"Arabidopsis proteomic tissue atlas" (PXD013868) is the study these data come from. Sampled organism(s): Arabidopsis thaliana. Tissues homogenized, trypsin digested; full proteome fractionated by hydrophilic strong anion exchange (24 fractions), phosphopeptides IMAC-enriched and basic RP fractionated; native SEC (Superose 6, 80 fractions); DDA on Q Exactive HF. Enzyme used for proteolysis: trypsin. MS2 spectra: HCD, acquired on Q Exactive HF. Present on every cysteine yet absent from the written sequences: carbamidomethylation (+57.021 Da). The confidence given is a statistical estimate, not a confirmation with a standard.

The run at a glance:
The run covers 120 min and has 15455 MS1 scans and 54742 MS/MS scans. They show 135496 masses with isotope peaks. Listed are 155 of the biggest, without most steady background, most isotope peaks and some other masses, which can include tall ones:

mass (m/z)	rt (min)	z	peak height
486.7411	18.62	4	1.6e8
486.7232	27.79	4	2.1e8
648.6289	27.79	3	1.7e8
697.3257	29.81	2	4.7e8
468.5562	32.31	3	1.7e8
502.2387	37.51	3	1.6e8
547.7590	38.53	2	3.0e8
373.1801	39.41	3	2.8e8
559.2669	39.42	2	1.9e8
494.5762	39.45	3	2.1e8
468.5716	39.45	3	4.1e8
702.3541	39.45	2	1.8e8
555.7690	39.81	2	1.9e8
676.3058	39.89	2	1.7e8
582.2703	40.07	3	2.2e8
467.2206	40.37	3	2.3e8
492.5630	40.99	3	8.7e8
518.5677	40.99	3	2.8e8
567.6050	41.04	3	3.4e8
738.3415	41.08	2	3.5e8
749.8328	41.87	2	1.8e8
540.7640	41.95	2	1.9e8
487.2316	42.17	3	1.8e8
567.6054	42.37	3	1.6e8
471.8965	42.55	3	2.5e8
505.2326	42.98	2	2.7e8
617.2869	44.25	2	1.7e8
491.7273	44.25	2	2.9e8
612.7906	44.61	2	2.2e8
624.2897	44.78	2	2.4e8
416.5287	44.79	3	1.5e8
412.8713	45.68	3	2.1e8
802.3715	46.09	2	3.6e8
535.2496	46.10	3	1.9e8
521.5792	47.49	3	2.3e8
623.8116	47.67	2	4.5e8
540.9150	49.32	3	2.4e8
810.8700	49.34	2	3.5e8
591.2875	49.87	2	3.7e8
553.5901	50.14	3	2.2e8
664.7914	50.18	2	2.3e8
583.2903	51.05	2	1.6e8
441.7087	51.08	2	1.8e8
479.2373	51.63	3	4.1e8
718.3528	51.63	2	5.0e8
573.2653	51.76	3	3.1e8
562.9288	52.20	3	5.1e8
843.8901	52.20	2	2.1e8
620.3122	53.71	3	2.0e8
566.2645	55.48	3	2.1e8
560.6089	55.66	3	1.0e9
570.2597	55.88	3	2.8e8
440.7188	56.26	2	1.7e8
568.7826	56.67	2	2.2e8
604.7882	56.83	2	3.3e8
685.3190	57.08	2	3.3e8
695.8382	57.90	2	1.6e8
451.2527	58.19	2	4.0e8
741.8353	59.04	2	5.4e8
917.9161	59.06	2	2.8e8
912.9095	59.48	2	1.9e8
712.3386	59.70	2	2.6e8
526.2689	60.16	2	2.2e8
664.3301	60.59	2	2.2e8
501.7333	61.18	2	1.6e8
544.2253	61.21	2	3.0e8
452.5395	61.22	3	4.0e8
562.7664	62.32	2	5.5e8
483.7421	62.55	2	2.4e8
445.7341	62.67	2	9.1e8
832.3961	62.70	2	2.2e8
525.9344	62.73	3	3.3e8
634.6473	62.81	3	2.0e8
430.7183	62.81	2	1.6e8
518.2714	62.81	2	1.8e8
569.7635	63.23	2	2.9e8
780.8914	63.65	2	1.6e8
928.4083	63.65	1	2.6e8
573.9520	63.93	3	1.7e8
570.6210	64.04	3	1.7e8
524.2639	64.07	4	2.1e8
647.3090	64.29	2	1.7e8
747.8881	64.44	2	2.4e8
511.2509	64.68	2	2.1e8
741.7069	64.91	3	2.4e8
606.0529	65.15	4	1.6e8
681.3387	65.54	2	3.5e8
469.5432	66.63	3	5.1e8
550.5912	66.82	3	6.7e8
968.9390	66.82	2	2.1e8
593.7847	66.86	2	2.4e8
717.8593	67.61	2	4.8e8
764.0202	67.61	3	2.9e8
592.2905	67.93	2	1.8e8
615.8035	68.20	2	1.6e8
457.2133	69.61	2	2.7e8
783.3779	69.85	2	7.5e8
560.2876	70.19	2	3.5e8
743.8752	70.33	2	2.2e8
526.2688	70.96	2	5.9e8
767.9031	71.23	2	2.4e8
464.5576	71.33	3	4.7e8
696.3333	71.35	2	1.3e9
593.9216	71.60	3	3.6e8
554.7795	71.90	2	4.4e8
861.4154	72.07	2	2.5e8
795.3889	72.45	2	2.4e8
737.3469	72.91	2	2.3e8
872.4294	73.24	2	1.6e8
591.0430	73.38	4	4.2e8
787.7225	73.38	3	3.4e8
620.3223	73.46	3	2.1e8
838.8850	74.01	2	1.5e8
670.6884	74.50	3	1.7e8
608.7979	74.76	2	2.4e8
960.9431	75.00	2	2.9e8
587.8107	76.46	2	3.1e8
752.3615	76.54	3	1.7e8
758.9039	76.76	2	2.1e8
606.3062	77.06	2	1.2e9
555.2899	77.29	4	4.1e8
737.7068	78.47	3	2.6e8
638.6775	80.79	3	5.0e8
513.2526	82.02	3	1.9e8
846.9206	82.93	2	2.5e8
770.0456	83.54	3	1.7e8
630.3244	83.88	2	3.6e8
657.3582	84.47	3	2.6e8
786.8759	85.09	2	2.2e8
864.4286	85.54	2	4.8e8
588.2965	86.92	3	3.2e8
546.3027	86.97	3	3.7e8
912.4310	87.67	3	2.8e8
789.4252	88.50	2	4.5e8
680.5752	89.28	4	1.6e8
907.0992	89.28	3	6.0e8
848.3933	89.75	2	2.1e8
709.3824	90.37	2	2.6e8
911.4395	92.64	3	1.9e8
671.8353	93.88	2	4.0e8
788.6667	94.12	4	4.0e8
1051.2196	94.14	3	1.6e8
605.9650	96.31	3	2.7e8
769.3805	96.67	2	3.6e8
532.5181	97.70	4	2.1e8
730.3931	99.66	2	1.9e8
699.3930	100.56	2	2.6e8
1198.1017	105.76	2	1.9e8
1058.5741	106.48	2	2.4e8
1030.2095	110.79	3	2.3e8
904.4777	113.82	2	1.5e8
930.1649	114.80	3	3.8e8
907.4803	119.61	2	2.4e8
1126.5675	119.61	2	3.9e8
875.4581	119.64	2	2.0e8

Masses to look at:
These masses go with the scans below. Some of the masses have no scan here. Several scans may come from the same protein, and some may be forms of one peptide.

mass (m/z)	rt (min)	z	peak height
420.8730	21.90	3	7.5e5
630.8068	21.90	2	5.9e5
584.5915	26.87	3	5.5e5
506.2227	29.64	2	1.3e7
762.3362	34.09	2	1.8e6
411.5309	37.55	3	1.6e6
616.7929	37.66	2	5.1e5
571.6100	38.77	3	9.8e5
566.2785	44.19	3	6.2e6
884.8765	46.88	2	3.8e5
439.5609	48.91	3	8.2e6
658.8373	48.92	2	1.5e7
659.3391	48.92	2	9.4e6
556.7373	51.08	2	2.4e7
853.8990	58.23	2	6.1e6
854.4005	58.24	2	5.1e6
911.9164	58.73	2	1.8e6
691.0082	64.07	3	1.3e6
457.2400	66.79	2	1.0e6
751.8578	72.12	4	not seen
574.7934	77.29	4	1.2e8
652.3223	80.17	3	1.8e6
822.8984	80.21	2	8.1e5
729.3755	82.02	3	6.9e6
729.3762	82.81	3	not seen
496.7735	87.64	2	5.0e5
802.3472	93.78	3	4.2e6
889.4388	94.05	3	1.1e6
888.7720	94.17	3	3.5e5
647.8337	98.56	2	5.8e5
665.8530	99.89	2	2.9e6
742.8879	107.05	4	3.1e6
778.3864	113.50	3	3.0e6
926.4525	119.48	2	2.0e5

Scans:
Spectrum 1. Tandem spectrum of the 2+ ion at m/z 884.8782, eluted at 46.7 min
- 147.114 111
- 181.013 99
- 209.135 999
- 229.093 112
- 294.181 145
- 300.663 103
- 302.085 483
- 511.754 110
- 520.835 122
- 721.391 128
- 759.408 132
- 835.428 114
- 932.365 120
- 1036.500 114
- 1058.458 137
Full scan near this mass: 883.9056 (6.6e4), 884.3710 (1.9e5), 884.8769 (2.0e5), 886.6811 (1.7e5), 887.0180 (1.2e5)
Match: NNGDSDENSNGELQFK picked at isotope +1 (fairly high, 90%)
Peak identities: y_1+ 147.114 | b_2+ 229.093 | y_2+ 294.181 | y_6+ 721.391 | y_7+ 835.428 | y_9+ 1036.500

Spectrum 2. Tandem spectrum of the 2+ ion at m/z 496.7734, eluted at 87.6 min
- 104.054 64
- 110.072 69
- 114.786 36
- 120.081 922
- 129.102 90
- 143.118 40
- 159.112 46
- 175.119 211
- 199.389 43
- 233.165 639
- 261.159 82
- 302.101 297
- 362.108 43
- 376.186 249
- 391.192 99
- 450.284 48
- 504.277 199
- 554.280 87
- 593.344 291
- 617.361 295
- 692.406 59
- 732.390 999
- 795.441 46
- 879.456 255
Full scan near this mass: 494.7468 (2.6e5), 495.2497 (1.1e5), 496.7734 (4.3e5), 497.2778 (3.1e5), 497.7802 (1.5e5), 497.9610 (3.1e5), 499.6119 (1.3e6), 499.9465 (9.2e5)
Match: LFDLLSER (high, 99%)
Peak identities: immonium F 120.081 | y_1+ 175.119 | a_2+ 233.165 | b_2+ 261.159 | b_3+ 376.186 | y_3+ 391.192 | y_4+ 504.277 | y_5+ 617.361 | y_6+ 732.390 | y_7+ 879.456

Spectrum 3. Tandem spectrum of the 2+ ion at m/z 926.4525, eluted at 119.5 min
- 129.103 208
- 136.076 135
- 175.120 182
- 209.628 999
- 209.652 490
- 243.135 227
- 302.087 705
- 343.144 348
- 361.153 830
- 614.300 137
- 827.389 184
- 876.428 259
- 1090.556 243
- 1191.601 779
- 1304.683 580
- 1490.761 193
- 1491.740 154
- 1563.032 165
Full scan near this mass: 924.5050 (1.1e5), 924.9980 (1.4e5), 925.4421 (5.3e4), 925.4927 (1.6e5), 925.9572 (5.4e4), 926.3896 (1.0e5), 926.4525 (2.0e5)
Match: CSLWLTTLMEQELAR picked at isotope +1 (fairly high, 90%)
Peak identities: y_1+ 175.120 | internal-EL 243.135 | b_3-H2O+ 343.144 | b_3+ 361.153 | y_7+ 876.428 | y_9+ 1090.556 | y_10+ 1191.601 | y_11+ 1304.683 | y_12+ 1490.761

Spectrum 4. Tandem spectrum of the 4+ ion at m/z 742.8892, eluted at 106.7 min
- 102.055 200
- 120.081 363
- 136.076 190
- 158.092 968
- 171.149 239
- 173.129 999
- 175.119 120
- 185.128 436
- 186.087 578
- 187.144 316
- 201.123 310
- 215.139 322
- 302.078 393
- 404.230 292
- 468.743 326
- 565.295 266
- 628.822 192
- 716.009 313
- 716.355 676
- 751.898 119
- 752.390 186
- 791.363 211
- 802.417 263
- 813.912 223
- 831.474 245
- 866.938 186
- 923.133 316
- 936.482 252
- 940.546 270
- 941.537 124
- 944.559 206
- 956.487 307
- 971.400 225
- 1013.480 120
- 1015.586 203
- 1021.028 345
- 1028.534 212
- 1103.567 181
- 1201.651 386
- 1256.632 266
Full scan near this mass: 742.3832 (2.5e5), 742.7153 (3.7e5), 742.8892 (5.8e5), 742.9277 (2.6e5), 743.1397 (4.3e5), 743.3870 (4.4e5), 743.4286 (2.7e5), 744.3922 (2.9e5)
Match: SLPLRPEIDDVETATSLIQNVEKEDR picked at isotope +1 (low, 60%); or something unlisted (low, 40%)
Peak identities: immonium E 102.055 | y_1-NH3+ 158.092 | a_2+ 173.129 | y_1+ 175.119 | b_2+ 201.123 | y_13++ 751.898 | y_14++ 802.417 | y_15++ 866.938 | y_24+++ 923.133

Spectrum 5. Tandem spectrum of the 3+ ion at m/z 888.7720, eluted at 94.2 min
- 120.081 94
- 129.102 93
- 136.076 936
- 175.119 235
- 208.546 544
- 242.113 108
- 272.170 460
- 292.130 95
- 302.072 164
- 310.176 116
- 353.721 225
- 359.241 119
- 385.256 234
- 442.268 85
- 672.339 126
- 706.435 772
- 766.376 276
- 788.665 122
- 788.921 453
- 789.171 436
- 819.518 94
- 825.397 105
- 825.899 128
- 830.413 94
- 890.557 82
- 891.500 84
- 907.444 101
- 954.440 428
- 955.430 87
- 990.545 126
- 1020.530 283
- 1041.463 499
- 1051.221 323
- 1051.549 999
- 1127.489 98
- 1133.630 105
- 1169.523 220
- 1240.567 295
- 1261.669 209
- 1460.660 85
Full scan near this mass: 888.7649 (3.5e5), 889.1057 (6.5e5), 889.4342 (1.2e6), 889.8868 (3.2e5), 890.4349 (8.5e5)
Match: KDVVSYNTIIAGYAQSGMYEDALR (high, 99%)
Peak identities: immonium Y 136.076 | y_1+ 175.119 | internal-AGY 292.130 | y_3+ 359.241 | b_4+ 442.268 | y_6+ 766.376 | b_8+ 907.444 | y_8+ 954.440 | b_9+ 1020.530 | y_9+ 1041.463 | b_10+ 1133.630 | y_10+ 1169.523 | y_11+ 1240.567 | b_12+ 1261.669 | y_13+ 1460.660

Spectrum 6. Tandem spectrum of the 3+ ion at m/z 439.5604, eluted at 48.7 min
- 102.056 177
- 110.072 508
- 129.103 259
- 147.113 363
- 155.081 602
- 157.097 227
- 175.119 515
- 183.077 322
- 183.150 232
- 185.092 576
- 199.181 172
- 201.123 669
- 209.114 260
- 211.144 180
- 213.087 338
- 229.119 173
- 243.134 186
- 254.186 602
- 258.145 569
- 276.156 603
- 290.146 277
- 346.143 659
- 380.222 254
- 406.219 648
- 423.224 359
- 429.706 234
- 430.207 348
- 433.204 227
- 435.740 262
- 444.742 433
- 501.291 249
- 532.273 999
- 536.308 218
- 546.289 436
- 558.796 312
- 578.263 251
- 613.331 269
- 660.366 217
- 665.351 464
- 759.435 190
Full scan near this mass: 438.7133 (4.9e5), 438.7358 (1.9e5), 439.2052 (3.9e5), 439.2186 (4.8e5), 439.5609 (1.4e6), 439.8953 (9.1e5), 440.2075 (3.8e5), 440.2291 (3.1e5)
Match: EADLEVIRDEK (high, 99%)
Peak identities: a_1+ 102.056 | y_1-H2O+ 129.103 | y_1+ 147.113 | b_2-H2O+ 183.077 | y_2-H2O+ 258.145 | y_2+ 276.156 | y_6++ 380.222 | y_7-H2O++ 435.740 | y_7++ 444.742 | y_8++ 501.291 | y_9++ 558.796 | y_5+ 660.366 | y_6+ 759.435

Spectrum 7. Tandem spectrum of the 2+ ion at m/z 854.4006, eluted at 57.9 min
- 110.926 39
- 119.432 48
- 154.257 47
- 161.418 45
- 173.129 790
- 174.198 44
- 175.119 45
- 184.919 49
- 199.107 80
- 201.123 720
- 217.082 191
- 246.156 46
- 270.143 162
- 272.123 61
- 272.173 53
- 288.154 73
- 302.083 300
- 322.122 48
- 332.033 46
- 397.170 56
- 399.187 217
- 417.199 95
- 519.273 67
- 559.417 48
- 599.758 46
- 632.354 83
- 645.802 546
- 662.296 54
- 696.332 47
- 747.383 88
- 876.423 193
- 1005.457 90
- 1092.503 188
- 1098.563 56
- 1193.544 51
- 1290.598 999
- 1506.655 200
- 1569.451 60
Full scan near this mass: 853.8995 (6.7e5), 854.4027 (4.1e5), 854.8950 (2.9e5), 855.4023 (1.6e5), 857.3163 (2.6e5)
Match: TVSEPTSEEDICLAR picked at isotope +1 (high, 99%)
Peak identities: a_2+ 173.129 | y_1+ 175.119 | internal-PT 199.107 | b_2+ 201.123 | internal-SE 217.082 | y_2+ 246.156 | b_3-H2O+ 270.143 | b_3+ 288.154 | b_4-H2O+ 399.187 | b_4+ 417.199 | y_4+ 519.273 | y_5+ 632.354 | y_11++ 645.802 | y_6+ 747.383 | y_7+ 876.423 | y_8+ 1005.457 | y_9+ 1092.503 | y_10+ 1193.544 | y_11+ 1290.598

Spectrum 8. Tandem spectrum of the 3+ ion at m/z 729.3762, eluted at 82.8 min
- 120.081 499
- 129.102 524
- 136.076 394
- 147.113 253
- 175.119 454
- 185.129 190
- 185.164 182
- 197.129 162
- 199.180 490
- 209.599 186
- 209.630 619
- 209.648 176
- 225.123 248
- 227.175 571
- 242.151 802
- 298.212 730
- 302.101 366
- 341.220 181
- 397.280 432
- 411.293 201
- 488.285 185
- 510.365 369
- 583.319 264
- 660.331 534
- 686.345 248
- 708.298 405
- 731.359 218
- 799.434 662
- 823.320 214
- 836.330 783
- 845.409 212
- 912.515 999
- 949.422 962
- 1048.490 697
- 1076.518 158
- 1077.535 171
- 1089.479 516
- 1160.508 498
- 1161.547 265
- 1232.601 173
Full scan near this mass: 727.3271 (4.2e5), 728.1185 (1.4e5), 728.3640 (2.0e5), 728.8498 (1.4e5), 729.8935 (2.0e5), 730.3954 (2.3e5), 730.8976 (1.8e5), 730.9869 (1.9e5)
Match: SRAELELLLADENAGDGNGLK picked at isotope +1 (high, 99%)
Peak identities: y_1-H2O+ 129.102 | y_1+ 147.113 | internal-LLA 298.212 | internal-LLLA 411.293 | y_5+ 488.285 | y_7+ 660.331 | b_6+ 686.345 | b_7+ 799.434 | y_9+ 845.409 | b_8+ 912.515 | y_11+ 1089.479 | y_12+ 1160.508

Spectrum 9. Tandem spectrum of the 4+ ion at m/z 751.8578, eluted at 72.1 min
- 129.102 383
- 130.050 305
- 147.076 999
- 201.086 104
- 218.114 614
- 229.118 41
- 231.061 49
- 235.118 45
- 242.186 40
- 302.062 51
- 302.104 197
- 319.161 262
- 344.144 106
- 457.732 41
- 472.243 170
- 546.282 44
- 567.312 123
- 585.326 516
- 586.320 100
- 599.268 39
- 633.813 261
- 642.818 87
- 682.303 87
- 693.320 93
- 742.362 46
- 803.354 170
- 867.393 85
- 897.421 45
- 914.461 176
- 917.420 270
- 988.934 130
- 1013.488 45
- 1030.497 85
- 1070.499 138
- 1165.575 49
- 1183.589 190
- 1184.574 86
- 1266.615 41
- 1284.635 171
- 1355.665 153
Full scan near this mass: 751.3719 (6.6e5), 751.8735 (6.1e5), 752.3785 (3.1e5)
Match: KLDVETNNIEEIPHSISGCSSM[+15.9949]EELR picked at isotope +1 (fairly high, 90%)
Peak identities: b_2+ 242.186 | internal-DVE 344.144 | b_8++ 457.732 | y_4+ 546.282 | b_5-H2O+ 567.312 | b_5+ 585.326 | y_5+ 693.320 | y_14++ 803.354 | y_7+ 867.393 | b_8-NH3+ 897.421 | b_8+ 914.461 | y_17++ 988.934

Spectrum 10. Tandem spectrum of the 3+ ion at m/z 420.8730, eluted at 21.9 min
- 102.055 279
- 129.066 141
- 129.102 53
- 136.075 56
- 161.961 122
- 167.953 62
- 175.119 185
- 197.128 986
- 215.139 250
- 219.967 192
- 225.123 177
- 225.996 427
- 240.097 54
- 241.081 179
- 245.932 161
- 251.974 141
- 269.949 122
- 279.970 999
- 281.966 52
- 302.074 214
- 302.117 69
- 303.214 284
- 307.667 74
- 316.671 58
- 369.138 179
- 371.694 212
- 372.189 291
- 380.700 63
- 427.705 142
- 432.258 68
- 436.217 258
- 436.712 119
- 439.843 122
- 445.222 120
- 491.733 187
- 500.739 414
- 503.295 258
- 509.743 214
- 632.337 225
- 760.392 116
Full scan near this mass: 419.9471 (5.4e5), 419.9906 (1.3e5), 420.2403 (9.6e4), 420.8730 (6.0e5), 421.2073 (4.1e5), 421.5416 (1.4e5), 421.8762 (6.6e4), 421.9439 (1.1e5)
Match: ELEEQEAEKR (high, 99%)
Peak identities: a_1+ 102.055 | y_1+ 175.119 | a_2+ 215.139 | b_2-H2O+ 225.123 | y_2+ 303.214 | y_5-H2O++ 307.667 | y_5++ 316.671 | y_6-H2O++ 371.694 | y_6-NH3++ 372.189 | y_6++ 380.700 | y_3+ 432.258 | y_7-H2O++ 436.217 | y_7-NH3++ 436.712 | y_7++ 445.222 | y_8-H2O++ 500.739 | y_4+ 503.295 | y_8++ 509.743 | y_5+ 632.337 | y_6+ 760.392

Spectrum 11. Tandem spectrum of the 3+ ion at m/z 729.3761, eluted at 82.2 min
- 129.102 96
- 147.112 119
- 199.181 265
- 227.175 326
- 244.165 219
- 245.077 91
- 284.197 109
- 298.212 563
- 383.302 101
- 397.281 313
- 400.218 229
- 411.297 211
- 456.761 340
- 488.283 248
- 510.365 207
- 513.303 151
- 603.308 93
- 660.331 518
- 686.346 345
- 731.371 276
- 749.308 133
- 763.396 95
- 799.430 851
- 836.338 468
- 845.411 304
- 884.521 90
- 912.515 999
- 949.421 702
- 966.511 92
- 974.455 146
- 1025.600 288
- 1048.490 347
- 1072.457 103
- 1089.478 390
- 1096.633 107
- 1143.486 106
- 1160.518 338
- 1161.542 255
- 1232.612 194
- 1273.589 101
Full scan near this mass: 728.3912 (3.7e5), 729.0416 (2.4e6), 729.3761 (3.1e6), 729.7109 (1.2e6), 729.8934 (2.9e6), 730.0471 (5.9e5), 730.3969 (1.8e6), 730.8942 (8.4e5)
Match: SRAELELLLADENAGDGNGLK picked at isotope +1 (high, 99%)
Peak identities: y_1-H2O+ 129.102 | y_1+ 147.112 | internal-LL-CO 199.181 | internal-LL 227.175 | internal-DE 245.077 | internal-LLA 298.212 | b_7++ 400.218 | internal-LLLA 411.297 | b_8++ 456.761 | y_5+ 488.283 | b_9++ 513.303 | y_6+ 603.308 | y_7+ 660.331 | b_6+ 686.346 | y_8+ 731.371 | b_14++ 763.396 | b_7+ 799.430 | y_9+ 845.411 | a_8+ 884.521 | b_8+ 912.515 | y_10+ 974.455 | b_9+ 1025.600 | y_11-NH3+ 1072.457 | y_11+ 1089.478 | b_10+ 1096.633 | y_12-NH3+ 1143.486 | y_12+ 1160.518

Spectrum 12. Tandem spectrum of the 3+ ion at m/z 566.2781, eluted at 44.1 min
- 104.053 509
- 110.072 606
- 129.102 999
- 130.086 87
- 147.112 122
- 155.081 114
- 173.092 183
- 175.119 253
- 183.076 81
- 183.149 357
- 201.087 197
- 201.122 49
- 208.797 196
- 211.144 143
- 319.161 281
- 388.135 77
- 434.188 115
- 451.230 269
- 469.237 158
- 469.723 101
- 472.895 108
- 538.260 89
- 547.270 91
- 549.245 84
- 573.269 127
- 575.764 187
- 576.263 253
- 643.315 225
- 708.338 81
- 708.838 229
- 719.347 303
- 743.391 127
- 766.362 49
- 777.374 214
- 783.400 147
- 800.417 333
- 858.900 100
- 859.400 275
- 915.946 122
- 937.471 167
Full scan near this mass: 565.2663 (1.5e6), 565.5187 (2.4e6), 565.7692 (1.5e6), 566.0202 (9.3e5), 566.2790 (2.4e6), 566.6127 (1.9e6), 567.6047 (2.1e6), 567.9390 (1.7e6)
Match: MKEEEIHGPVIDGDK (high, 99%)
Peak identities: immonium M 104.053 | immonium H 110.072 | y_1-H2O+ 129.102 | y_1-NH3+ 130.086 | y_1+ 147.112 | y_3+ 319.161 | internal-EEE 388.135 | y_4+ 434.188 | y_9++ 469.237 | y_5+ 547.270 | y_13++ 719.347 | y_7+ 743.391 | y_14++ 783.400 | y_8+ 800.417 | y_9+ 937.471

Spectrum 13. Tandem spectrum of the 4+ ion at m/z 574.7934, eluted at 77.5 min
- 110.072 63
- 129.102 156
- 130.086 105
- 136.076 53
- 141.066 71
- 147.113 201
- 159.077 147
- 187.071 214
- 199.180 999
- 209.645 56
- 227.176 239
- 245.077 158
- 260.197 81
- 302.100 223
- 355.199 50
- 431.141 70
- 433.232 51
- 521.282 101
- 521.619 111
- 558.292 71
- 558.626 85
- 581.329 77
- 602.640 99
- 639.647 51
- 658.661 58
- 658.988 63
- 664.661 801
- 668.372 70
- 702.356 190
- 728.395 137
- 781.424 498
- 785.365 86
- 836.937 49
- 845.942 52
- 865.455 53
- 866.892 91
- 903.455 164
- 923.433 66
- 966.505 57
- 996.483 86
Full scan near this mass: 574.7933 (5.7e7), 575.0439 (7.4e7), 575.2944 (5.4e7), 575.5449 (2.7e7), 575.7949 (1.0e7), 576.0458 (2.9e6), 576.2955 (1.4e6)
Match: LSRFVDQNPRYDNCISAIK (very low, 35%); or something unlisted (medium, 65%)
Peak identities: y_1-H2O+ 129.102 | y_1-NH3+ 130.086 | immonium Y 136.076 | y_1+ 147.113 | y_2+ 260.197

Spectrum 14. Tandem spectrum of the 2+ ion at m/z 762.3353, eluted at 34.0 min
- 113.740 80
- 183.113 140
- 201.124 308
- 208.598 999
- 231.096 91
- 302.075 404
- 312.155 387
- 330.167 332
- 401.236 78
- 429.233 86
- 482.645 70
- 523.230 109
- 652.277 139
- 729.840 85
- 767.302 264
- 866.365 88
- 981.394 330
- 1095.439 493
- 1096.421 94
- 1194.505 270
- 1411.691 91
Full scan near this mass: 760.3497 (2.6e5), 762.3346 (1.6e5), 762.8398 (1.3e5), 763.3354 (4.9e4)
Match: VTEVNDVDETCSR (high, 99%)
Peak identities: b_2-H2O+ 183.113 | b_2+ 201.124 | internal-TE 231.096 | b_3-H2O+ 312.155 | b_3+ 330.167 | b_4+ 429.233 | y_4+ 523.230 | y_5+ 652.277 | y_6+ 767.302 | y_7+ 866.365 | y_8+ 981.394 | y_9+ 1095.439 | y_10+ 1194.505

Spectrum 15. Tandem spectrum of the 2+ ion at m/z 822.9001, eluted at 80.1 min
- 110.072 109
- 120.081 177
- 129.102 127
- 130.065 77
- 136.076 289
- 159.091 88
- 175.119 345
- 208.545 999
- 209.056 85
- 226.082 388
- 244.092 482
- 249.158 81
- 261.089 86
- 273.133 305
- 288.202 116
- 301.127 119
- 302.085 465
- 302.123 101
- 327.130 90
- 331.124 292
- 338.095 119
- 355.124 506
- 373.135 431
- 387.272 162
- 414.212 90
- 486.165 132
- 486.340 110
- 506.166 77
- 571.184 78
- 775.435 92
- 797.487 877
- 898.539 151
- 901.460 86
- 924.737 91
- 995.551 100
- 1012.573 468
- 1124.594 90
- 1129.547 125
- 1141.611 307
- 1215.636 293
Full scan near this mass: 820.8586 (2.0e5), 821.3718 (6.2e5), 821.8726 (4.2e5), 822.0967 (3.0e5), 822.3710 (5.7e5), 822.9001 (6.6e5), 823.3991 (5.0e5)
Match: ENEMENTPVDVVLR (high, 99%)
Peak identities: y_1+ 175.119 | b_2-H2O+ 226.082 | b_2+ 244.092 | internal-EM 261.089 | y_2+ 288.202 | b_3-H2O+ 355.124 | b_3+ 373.135 | y_3+ 387.272 | b_4-H2O+ 486.165 | y_4+ 486.340 | y_7+ 797.487 | y_8+ 898.539 | y_9-NH3+ 995.551 | y_9+ 1012.573 | y_10-NH3+ 1124.594 | y_10+ 1141.611

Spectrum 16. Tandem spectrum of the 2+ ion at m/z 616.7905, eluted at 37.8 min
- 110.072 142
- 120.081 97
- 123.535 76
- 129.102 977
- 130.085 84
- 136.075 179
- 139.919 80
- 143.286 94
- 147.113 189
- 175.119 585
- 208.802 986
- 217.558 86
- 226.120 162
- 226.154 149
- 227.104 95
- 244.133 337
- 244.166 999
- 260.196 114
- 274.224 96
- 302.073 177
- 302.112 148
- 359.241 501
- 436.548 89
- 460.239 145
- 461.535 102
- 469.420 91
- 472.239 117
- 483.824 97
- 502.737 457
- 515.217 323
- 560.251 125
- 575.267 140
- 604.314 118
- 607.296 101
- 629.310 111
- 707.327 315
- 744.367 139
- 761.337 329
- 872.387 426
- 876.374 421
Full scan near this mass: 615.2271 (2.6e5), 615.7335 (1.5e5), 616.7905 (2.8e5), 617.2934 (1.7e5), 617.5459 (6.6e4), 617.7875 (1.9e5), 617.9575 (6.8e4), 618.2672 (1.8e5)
Match: LDKDWDSEPK (high, 99%)
Peak identities: y_1-H2O+ 129.102 | y_1-NH3+ 130.085 | y_1+ 147.113 | y_2-H2O+ 226.154 | y_2+ 244.166 | y_4+ 460.239 | b_4+ 472.239 | y_8++ 502.737 | y_9++ 560.251 | y_5+ 575.267 | y_7+ 876.374

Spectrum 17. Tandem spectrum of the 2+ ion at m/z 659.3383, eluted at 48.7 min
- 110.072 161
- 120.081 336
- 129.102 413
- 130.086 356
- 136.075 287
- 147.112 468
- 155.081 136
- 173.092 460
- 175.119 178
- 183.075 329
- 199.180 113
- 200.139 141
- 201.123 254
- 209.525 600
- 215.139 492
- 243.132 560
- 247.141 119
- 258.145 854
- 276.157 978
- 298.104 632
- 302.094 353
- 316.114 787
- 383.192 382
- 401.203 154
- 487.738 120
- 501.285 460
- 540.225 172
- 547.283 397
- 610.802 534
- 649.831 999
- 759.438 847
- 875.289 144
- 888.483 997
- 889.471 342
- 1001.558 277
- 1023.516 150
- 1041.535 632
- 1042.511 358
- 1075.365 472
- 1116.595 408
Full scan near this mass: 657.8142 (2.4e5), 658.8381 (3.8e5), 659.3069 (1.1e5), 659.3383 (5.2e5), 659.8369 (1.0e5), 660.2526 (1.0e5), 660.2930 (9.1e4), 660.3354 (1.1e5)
Match: EADLEVIRDEK picked at isotope +1 (high, 99%)
Peak identities: y_1-H2O+ 129.102 | y_1-NH3+ 130.086 | y_1+ 147.112 | a_2+ 173.092 | b_2-H2O+ 183.075 | internal-LE-CO 215.139 | internal-LE 243.132 | y_2-H2O+ 258.145 | y_2+ 276.157 | b_3-H2O+ 298.104 | b_3+ 316.114 | y_8++ 501.285 | b_5-H2O+ 540.225 | y_4+ 547.283 | p-H2O++ 649.831 | y_6+ 759.438 | y_7+ 888.483 | y_8+ 1001.558 | b_9-H2O+ 1023.516 | b_9+ 1041.535 | y_9+ 1116.595

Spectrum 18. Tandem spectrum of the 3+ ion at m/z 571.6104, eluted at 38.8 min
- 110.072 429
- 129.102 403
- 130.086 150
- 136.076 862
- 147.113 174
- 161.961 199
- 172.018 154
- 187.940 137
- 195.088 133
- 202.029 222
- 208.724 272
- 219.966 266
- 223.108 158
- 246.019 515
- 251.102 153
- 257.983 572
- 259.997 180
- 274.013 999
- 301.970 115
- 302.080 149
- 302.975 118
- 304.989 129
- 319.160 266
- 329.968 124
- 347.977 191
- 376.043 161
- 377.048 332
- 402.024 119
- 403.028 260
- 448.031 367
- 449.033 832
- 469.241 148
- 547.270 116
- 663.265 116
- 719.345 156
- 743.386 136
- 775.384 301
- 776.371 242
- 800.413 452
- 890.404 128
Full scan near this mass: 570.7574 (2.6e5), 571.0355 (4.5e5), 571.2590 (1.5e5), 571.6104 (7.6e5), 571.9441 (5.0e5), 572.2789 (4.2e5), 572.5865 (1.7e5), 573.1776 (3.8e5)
Compared with scan 12, this peptide measures about 16.00 Da heavier. The peaks in common include that scan's y_1+, y_3+, y_5+, y_7+, y_8+, y_9++ and y_13++.
Match: M[+15.9949]KEEEIHGPVIDGDK (high, 99%)
Peak identities: immonium H 110.072 | y_1-H2O+ 129.102 | y_1-NH3+ 130.086 | y_1+ 147.113 | y_3+ 319.160 | y_9++ 469.241 | y_5+ 547.270 | b_5+ 663.265 | y_13++ 719.345 | y_7+ 743.386 | y_8+ 800.413

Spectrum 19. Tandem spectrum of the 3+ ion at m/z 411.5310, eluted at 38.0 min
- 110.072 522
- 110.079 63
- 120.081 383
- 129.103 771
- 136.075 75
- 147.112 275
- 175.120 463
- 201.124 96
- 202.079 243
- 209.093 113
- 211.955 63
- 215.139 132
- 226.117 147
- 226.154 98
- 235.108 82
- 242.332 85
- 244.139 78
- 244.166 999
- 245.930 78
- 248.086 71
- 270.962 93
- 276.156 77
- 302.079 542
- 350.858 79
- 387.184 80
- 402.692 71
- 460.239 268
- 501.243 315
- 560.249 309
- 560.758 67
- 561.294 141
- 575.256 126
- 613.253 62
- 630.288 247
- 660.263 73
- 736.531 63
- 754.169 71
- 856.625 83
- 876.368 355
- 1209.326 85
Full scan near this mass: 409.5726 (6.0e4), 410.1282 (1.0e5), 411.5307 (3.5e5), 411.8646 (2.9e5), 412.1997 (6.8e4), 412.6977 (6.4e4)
The same neutral mass as scan 16, in a different charge state and at about the same time. The peaks in common include that scan's y_1+, y_2+, y_4+, y_7+ and y_9++.
Match: LDKDWDSEPK (high, 99%)
Peak identities: y_1-H2O+ 129.103 | y_1+ 147.112 | a_2+ 201.124 | y_2-H2O+ 226.154 | y_2+ 244.166 | y_4+ 460.239 | y_9++ 560.249 | y_7+ 876.368

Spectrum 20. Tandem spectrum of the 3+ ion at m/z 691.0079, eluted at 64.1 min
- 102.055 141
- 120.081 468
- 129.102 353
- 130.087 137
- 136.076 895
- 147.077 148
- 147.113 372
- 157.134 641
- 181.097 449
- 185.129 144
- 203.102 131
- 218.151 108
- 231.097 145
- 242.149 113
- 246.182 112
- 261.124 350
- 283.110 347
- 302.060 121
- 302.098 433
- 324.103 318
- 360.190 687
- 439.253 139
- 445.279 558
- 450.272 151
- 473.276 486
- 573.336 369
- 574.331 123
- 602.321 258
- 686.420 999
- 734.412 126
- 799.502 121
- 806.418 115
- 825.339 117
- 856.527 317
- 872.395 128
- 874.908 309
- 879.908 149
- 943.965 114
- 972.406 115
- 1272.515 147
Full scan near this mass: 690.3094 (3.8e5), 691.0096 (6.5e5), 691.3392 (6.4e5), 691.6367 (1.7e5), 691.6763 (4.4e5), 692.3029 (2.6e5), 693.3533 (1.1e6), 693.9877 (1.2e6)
Match: TEVNHEDFNEGIIQVQAK (high, 99%)
Peak identities: immonium E 102.055 | immonium F 120.081 | y_1-H2O+ 129.102 | y_1-NH3+ 130.087 | y_1+ 147.113 | a_2+ 203.102 | y_2+ 218.151 | b_2+ 231.097 | y_4+ 445.279 | y_5+ 573.336 | y_6+ 686.420 | y_7+ 799.502 | b_7+ 825.339 | y_8+ 856.527 | b_8+ 972.406 | b_11+ 1272.515

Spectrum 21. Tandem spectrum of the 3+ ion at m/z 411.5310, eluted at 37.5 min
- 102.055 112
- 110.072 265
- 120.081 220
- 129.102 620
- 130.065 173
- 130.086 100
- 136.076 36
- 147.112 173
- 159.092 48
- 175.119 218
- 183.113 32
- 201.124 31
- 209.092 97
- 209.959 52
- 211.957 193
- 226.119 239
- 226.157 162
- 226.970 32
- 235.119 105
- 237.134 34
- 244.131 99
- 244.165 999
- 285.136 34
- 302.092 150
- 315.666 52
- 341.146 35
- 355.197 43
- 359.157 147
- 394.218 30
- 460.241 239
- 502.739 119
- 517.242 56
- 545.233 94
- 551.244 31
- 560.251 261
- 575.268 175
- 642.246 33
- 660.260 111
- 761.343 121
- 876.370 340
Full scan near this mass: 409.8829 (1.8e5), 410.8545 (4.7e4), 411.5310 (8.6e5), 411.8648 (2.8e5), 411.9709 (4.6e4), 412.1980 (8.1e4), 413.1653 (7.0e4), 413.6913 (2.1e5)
The same precursor as scan 19. Shared peaks include that scan's y_1+, y_2+, y_4+, y_7+ and y_9++.
Match: LDKDWDSEPK (high, 99%)
Peak identities: immonium E 102.055 | y_1-H2O+ 129.102 | y_1-NH3+ 130.086 | y_1+ 147.112 | immonium W 159.092 | a_2+ 201.124 | y_2-H2O+ 226.157 | internal-DK 244.131 | y_2+ 244.165 | y_3-H2O+ 355.197 | internal-DKD 359.157 | y_4+ 460.241 | y_8++ 502.739 | internal-DKDW 545.233 | y_9-H2O++ 551.244 | y_9++ 560.251 | y_5+ 575.268 | y_6+ 761.343 | y_7+ 876.370

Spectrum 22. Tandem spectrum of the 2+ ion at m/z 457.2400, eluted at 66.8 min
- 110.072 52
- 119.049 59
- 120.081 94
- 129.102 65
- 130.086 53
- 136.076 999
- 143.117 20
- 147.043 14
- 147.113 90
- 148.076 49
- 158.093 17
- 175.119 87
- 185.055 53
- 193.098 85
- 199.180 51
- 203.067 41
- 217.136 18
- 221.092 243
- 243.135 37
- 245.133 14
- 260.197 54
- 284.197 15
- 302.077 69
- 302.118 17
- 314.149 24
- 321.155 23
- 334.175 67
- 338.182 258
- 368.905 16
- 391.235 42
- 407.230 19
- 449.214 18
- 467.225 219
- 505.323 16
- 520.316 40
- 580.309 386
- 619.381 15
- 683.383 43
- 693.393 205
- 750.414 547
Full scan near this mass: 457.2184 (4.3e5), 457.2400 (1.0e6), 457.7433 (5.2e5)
Match: YGLLEYR (fairly high, 90%)
Peak identities: immonium Y 136.076 | y_1-NH3+ 158.093 | y_1+ 175.119 | a_2+ 193.098 | b_2+ 221.092 | internal-LE 243.135 | internal-GLL 284.197 | y_2-NH3+ 321.155 | b_3+ 334.175 | y_2+ 338.182 | y_3-H2O+ 449.214 | y_3+ 467.225 | y_4+ 580.309 | y_5+ 693.393 | y_6+ 750.414

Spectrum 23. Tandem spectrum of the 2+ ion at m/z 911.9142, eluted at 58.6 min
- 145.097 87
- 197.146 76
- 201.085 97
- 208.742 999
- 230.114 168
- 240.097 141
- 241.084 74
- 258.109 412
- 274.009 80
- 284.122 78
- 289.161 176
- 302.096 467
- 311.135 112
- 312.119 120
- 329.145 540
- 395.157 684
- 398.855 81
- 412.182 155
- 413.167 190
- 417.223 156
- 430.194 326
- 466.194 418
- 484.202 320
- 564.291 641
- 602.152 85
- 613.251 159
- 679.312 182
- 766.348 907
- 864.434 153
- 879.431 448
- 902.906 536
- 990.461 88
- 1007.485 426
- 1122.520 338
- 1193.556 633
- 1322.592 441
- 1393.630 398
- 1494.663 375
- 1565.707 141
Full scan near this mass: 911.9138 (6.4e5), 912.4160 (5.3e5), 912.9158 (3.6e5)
Match: QEATAEADQLSDFQNR (high, 99%)
Peak identities: internal-EA 201.085 | a_2+ 230.114 | b_2-H2O+ 240.097 | b_2-NH3+ 241.084 | b_2+ 258.109 | y_2+ 289.161 | b_3-H2O+ 311.135 | b_3-NH3+ 312.119 | b_3+ 329.145 | b_4-H2O+ 412.182 | b_4-NH3+ 413.167 | y_3+ 417.223 | b_4+ 430.194 | b_5-NH3+ 484.202 | y_4+ 564.291 | b_6-NH3+ 613.251 | y_5+ 679.312 | y_6+ 766.348 | y_7+ 879.431 | p-H2O++ 902.906 | y_8-NH3+ 990.461 | y_8+ 1007.485 | y_9+ 1122.520 | y_10+ 1193.556 | y_11+ 1322.592 | y_12+ 1393.630 | y_13+ 1494.663 | y_14+ 1565.707

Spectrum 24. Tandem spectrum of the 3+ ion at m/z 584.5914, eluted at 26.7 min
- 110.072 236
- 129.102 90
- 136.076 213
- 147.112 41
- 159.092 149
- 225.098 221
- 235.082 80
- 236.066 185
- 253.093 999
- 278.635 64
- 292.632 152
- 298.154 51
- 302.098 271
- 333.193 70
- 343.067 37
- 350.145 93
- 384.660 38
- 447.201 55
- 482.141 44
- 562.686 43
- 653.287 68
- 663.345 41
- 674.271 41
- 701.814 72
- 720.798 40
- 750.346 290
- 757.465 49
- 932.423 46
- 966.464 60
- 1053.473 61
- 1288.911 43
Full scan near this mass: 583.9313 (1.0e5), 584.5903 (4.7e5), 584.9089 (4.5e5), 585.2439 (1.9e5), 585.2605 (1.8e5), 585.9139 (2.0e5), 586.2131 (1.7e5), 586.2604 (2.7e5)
Match: DHPPHDSSSETTQWK (high, 99%)
Peak identities: immonium H 110.072 | y_1-H2O+ 129.102 | y_1+ 147.112 | immonium W 159.092 | a_2+ 225.098 | b_2-H2O+ 235.082 | b_2+ 253.093 | b_5++ 292.632 | y_2+ 333.193 | b_3+ 350.145 | b_7-H2O++ 384.660 | b_4+ 447.201 | y_11++ 653.287 | y_5+ 663.345 | y_12++ 701.814 | y_13++ 750.346 | y_9+ 1053.473

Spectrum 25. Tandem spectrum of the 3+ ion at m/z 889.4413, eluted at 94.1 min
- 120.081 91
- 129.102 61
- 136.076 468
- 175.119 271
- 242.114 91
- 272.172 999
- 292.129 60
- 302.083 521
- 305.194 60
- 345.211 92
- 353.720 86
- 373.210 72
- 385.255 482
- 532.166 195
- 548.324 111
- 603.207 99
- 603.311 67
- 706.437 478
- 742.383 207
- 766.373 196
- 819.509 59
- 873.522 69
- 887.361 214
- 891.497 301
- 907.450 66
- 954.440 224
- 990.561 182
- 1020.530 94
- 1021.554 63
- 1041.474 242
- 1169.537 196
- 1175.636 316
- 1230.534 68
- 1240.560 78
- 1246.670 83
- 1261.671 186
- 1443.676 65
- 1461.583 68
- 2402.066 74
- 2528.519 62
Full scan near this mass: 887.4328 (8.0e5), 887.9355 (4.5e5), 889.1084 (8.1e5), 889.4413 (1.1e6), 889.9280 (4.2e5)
Match: KDVVSYNTIIAGYAQSGMYEDALR picked at isotope +2 (fairly high, 90%)
Peak identities: immonium Y 136.076 | y_1+ 175.119 | internal-AGY 292.129 | y_5+ 603.311 | y_6+ 766.373 | b_8+ 907.450 | y_8+ 954.440 | b_9+ 1020.530 | y_9+ 1041.474 | y_10+ 1169.537 | y_11+ 1240.560 | b_12+ 1261.671

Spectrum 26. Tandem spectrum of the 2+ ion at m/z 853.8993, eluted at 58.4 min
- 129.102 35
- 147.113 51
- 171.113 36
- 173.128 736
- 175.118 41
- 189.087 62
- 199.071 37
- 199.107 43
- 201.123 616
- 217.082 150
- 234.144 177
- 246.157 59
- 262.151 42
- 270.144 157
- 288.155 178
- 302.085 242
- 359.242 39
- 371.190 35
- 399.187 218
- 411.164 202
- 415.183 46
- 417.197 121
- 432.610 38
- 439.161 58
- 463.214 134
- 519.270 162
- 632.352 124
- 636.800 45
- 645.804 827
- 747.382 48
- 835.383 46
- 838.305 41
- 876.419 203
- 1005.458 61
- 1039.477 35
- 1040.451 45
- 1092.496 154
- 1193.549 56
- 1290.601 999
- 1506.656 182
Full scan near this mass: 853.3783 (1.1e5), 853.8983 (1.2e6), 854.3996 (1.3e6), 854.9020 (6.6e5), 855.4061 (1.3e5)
Match: TVSEPTSEEDICLAR (high, 99%)
Peak identities: internal-PT-CO 171.113 | a_2+ 173.128 | y_1+ 175.118 | internal-TS 189.087 | internal-SE-H2O 199.071 | internal-PT 199.107 | b_2+ 201.123 | internal-SE 217.082 | y_2+ 246.157 | b_3-H2O+ 270.144 | b_3+ 288.155 | y_3+ 359.242 | b_4-H2O+ 399.187 | internal-SEPT 415.183 | b_4+ 417.197 | y_4+ 519.270 | y_5+ 632.352 | y_11-H2O++ 636.800 | y_11++ 645.804 | y_6+ 747.382 | y_7+ 876.419 | y_8+ 1005.458 | y_9+ 1092.496 | y_10+ 1193.549 | y_11+ 1290.601 | y_13+ 1506.656

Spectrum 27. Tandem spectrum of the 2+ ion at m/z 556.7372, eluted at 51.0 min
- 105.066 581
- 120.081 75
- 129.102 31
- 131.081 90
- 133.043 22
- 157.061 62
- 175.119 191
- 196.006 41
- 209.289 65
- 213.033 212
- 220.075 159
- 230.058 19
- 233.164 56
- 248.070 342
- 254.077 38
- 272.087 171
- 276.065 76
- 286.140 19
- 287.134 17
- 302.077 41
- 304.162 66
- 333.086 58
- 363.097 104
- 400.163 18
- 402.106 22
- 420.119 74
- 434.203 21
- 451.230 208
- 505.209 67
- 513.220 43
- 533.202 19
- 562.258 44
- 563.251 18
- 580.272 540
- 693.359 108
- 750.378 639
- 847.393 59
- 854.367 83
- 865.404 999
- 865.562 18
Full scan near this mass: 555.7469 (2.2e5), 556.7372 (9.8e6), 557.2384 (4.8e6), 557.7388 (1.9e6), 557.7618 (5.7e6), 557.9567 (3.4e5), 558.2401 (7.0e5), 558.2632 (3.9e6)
Match: SCDGIEFER (high, 99%)
Peak identities: immonium F 120.081 | immonium C(cam) 133.043 | y_1+ 175.119 | a_2+ 220.075 | b_2-H2O+ 230.058 | b_2+ 248.070 | internal-CD 276.065 | internal-DGI 286.140 | y_2-NH3+ 287.134 | y_2+ 304.162 | internal-CDG 333.086 | b_3+ 363.097 | b_4-H2O+ 402.106 | b_4+ 420.119 | y_3-NH3+ 434.203 | y_3+ 451.230 | a_5+ 505.209 | y_8++ 513.220 | b_5+ 533.202 | y_4-H2O+ 562.258 | y_4-NH3+ 563.251 | y_4+ 580.272 | y_5+ 693.359 | y_6+ 750.378 | y_7-H2O+ 847.393 | y_7+ 865.404

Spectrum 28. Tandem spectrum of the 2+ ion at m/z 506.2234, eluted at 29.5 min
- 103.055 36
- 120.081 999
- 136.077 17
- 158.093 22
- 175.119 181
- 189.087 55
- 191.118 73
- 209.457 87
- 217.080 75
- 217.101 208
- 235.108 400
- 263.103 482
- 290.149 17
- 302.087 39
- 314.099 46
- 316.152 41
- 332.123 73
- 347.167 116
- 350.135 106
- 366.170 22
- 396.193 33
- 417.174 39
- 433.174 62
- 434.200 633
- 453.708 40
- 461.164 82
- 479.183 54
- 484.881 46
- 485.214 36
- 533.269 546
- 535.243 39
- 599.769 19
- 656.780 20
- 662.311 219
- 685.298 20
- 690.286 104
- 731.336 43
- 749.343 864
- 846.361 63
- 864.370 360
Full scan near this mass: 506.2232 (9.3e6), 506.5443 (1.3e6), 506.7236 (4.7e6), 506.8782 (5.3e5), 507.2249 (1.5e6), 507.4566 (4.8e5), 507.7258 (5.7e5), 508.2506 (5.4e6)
Match: FDSEVSGDR (high, 99%)
Peak identities: immonium F 120.081 | y_1-NH3+ 158.093 | y_1+ 175.119 | internal-SE-CO 189.087 | internal-SE 217.080 | a_2+ 235.108 | b_2+ 263.103 | y_2+ 290.149 | internal-SEV 316.152 | b_3-H2O+ 332.123 | y_3+ 347.167 | b_3+ 350.135 | y_7-H2O++ 366.170 | y_4-NH3+ 417.174 | y_4+ 434.200 | b_4-H2O+ 461.164 | b_4+ 479.183 | y_5+ 533.269 | y_6+ 662.311 | y_7-H2O+ 731.336 | y_7+ 749.343 | y_8-H2O+ 846.361 | y_8+ 864.370

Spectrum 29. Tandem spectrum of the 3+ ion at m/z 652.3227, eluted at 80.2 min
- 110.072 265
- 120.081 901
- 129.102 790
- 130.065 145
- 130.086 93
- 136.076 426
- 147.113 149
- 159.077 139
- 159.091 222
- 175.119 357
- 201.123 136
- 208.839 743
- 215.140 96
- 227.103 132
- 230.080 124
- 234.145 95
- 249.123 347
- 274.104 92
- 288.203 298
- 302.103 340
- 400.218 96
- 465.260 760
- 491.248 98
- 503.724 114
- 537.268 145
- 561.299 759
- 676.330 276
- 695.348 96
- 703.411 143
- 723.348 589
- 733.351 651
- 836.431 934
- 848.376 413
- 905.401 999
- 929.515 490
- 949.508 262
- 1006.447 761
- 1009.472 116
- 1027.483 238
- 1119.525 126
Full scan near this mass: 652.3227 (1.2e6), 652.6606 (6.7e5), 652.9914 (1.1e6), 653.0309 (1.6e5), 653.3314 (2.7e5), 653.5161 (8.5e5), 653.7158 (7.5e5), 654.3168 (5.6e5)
Match: KTSGYWLLTGDGDGSELR (high, 99%)
Peak identities: immonium Y 136.076 | internal-TG 159.077 | immonium W 159.091 | y_1+ 175.119 | internal-LT 215.140 | internal-GDG 230.080 | internal-TGD 274.104 | y_2+ 288.203 | y_3-NH3+ 400.218 | y_10++ 503.724 | b_5+ 537.268 | y_5+ 561.299 | y_6+ 676.330 | a_6+ 695.348 | b_6+ 723.348 | y_7+ 733.351 | b_7+ 836.431 | y_8+ 848.376 | y_9+ 905.401 | b_8+ 949.508 | y_10+ 1006.447 | y_11+ 1119.525

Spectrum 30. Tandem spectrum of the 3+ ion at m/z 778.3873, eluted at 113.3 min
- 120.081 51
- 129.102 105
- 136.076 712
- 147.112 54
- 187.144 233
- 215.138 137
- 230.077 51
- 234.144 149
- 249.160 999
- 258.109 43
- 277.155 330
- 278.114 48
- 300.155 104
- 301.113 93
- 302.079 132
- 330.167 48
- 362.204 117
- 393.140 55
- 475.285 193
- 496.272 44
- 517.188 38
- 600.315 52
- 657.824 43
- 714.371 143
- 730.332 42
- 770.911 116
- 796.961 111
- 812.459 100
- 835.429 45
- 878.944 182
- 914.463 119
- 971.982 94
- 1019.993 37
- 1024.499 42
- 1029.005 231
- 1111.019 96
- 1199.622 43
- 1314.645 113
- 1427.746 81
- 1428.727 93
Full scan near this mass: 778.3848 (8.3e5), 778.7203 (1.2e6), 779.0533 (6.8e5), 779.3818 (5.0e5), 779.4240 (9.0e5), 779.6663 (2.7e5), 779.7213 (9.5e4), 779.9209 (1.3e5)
Match: LYNDASEILDNCLSHILQSK (high, 99%)
Peak identities: y_1-H2O+ 129.102 | immonium Y 136.076 | y_1+ 147.112 | internal-ND 230.077 | y_2+ 234.144 | a_2+ 249.160 | b_2+ 277.155 | internal-YN 278.114 | internal-NDA 301.113 | internal-SEI 330.167 | y_3+ 362.204 | internal-YND 393.140 | y_4+ 475.285 | y_10++ 600.315 | y_11++ 657.824 | y_12++ 714.371 | y_13++ 770.911 | y_7+ 812.459 | y_14++ 835.429 | y_15++ 878.944 | y_16++ 914.463 | y_17++ 971.982 | y_18-H2O++ 1019.993 | y_18++ 1029.005 | y_10+ 1199.622 | y_11+ 1314.645 | y_12+ 1427.746

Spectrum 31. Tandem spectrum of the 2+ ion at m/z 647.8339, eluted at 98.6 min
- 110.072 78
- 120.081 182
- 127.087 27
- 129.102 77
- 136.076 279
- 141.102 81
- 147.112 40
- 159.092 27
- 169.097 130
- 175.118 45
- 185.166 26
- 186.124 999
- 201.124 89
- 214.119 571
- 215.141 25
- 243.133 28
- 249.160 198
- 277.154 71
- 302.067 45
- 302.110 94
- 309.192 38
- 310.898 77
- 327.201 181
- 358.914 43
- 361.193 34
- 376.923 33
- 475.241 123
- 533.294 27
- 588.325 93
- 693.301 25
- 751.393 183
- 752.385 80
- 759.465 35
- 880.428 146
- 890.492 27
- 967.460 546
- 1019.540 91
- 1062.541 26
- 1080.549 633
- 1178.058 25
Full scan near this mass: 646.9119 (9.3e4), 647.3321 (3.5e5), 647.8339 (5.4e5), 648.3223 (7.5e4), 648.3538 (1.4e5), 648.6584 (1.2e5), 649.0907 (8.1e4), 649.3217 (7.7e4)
Match: NVLSEYLNWR picked at isotope +1 (high, 99%)
Peak identities: immonium Y 136.076 | immonium W 159.092 | y_1+ 175.118 | a_2+ 186.124 | internal-LS 201.124 | b_2+ 214.119 | internal-YL-CO 249.160 | internal-YL 277.154 | b_3-H2O+ 309.192 | b_3+ 327.201 | y_2+ 361.193 | y_3+ 475.241 | y_4+ 588.325 | y_5+ 751.393 | y_6+ 880.428 | y_7+ 967.460 | y_8-H2O+ 1062.541 | y_8+ 1080.549

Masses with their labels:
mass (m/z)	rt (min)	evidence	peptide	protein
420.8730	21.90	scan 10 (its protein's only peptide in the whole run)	ELEEQEAEKR	MHK10.17 (rests on one peptide)
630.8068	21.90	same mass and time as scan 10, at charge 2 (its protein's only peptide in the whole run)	ELEEQEAEKR	MHK10.17 (rests on one peptide)
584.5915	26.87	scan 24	DHPPHDSSSETTQWK	3'-5' exonuclease domain-containing protein (A0A384LDT3)
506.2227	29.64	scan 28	FDSEVSGDR	RPT5A (or a close relative)
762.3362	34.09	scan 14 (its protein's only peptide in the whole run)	VTEVNDVDETCSR	Uncharacterized protein (A0A654FKS8) (rests on one peptide)
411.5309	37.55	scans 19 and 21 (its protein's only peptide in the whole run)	LDKDWDSEPK	Calcineurin-like metallo-phosphoesterase superfamily protein (F4JPS4) (rests on one peptide)
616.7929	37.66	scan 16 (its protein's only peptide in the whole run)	LDKDWDSEPK	Calcineurin-like metallo-phosphoesterase superfamily protein (F4JPS4) (rests on one peptide)
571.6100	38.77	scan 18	M[+15.9949]KEEEIHGPVIDGDK	Pre-rRNA-processing ESF1-like protein (Q9MAC6)
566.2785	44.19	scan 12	MKEEEIHGPVIDGDK	Pre-rRNA-processing ESF1-like protein (Q9MAC6)
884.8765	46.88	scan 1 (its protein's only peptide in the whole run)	NNGDSDENSNGELQFK picked at isotope +1	MYOB2 (rests on one peptide)
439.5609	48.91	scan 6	EADLEVIRDEK	3'-5' exonuclease domain-containing protein (A0A384LDT3)
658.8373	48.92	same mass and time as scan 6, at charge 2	EADLEVIRDEK	3'-5' exonuclease domain-containing protein (A0A384LDT3)
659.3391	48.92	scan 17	EADLEVIRDEK picked at isotope +1	3'-5' exonuclease domain-containing protein (A0A384LDT3)
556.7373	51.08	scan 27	SCDGIEFER	Pre-rRNA-processing ESF1-like protein (Q9MAC6)
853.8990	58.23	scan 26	TVSEPTSEEDICLAR	3'-5' exonuclease domain-containing protein (A0A384LDT3)
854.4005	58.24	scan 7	TVSEPTSEEDICLAR picked at isotope +1	3'-5' exonuclease domain-containing protein (A0A384LDT3)
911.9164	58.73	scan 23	QEATAEADQLSDFQNR	Spatacsin carboxy-terminus protein (F4JW20)
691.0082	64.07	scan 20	TEVNHEDFNEGIIQVQAK	RPT5A (or a close relative)
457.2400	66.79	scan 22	YGLLEYR	Spatacsin carboxy-terminus protein (F4JW20)
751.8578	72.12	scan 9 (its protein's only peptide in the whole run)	KLDVETNNIEEIPHSISGCSSM[+15.9949]EELR picked at isotope +1	PIRL5 (rests on one peptide)
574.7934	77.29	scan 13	LSRFVDQNPRYDNCISAIK (only a guess)	-
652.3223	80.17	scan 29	KTSGYWLLTGDGDGSELR	Spatacsin carboxy-terminus protein (F4JW20)
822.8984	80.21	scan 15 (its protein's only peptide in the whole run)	ENEMENTPVDVVLR	MYOB2 (rests on one peptide)
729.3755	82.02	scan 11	SRAELELLLADENAGDGNGLK picked at isotope +1	Pre-rRNA-processing ESF1-like protein (Q9MAC6)
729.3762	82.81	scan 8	SRAELELLLADENAGDGNGLK picked at isotope +1	Pre-rRNA-processing ESF1-like protein (Q9MAC6)
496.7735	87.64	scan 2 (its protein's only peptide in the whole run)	LFDLLSER	KIN13A (rests on one peptide)
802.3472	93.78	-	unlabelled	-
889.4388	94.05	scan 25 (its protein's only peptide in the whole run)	KDVVSYNTIIAGYAQSGMYEDALR picked at isotope +2	PCMP-H32 (rests on one peptide)
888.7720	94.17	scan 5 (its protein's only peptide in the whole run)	KDVVSYNTIIAGYAQSGMYEDALR	PCMP-H32 (rests on one peptide)
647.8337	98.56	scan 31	NVLSEYLNWR picked at isotope +1	Spatacsin carboxy-terminus protein (F4JW20)
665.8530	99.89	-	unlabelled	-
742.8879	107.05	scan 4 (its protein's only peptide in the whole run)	SLPLRPEIDDVETATSLIQNVEKEDR picked at isotope +1 (uncertain)	PIRL5, if the peptide is right (rests on one peptide)
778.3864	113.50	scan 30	LYNDASEILDNCLSHILQSK	3'-5' exonuclease domain-containing protein (A0A384LDT3)
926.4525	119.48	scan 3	CSLWLTTLMEQELAR picked at isotope +1	Spatacsin carboxy-terminus protein (F4JW20)

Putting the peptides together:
- Scans 1 and 15: 2 peptides of Myosin-binding protein 2 (MYOB2, Q9CAC4). These scans cover residues 538-553 and 565-578 of its 749 residues.
- Scans 3, 22, 23, 29 and 31: 5 peptides of Spatacsin carboxy-terminus protein (At4g39420, F4JW20). These scans cover residues 426-441, 849-855, 1328-1342, 1576-1585 and 1875-1892 of its 3184 residues.
- Scans 6, 7, 17, 24, 26 and 30: 4 peptides of 3'-5' exonuclease domain-containing protein (AXX17_At1g51010, A0A384LDT3). These scans cover residues 7-17, 112-126, 419-438 and 534-548 of its 589 residues.
- Scans 8, 11, 12, 18 and 27: 3 peptides of Pre-rRNA-processing ESF1-like protein (At3g01160, Q9MAC6). These scans cover residues 246-260, 312-320 and 553-573 of its 713 residues.
- Scans 20 and 28: 2 peptides of 26S proteasome regulatory subunit 6A homolog A (RPT5A, Q9SEI2). These scans cover residues 281-289 and 398-415 of its 424 residues. Each could also come from a close relative.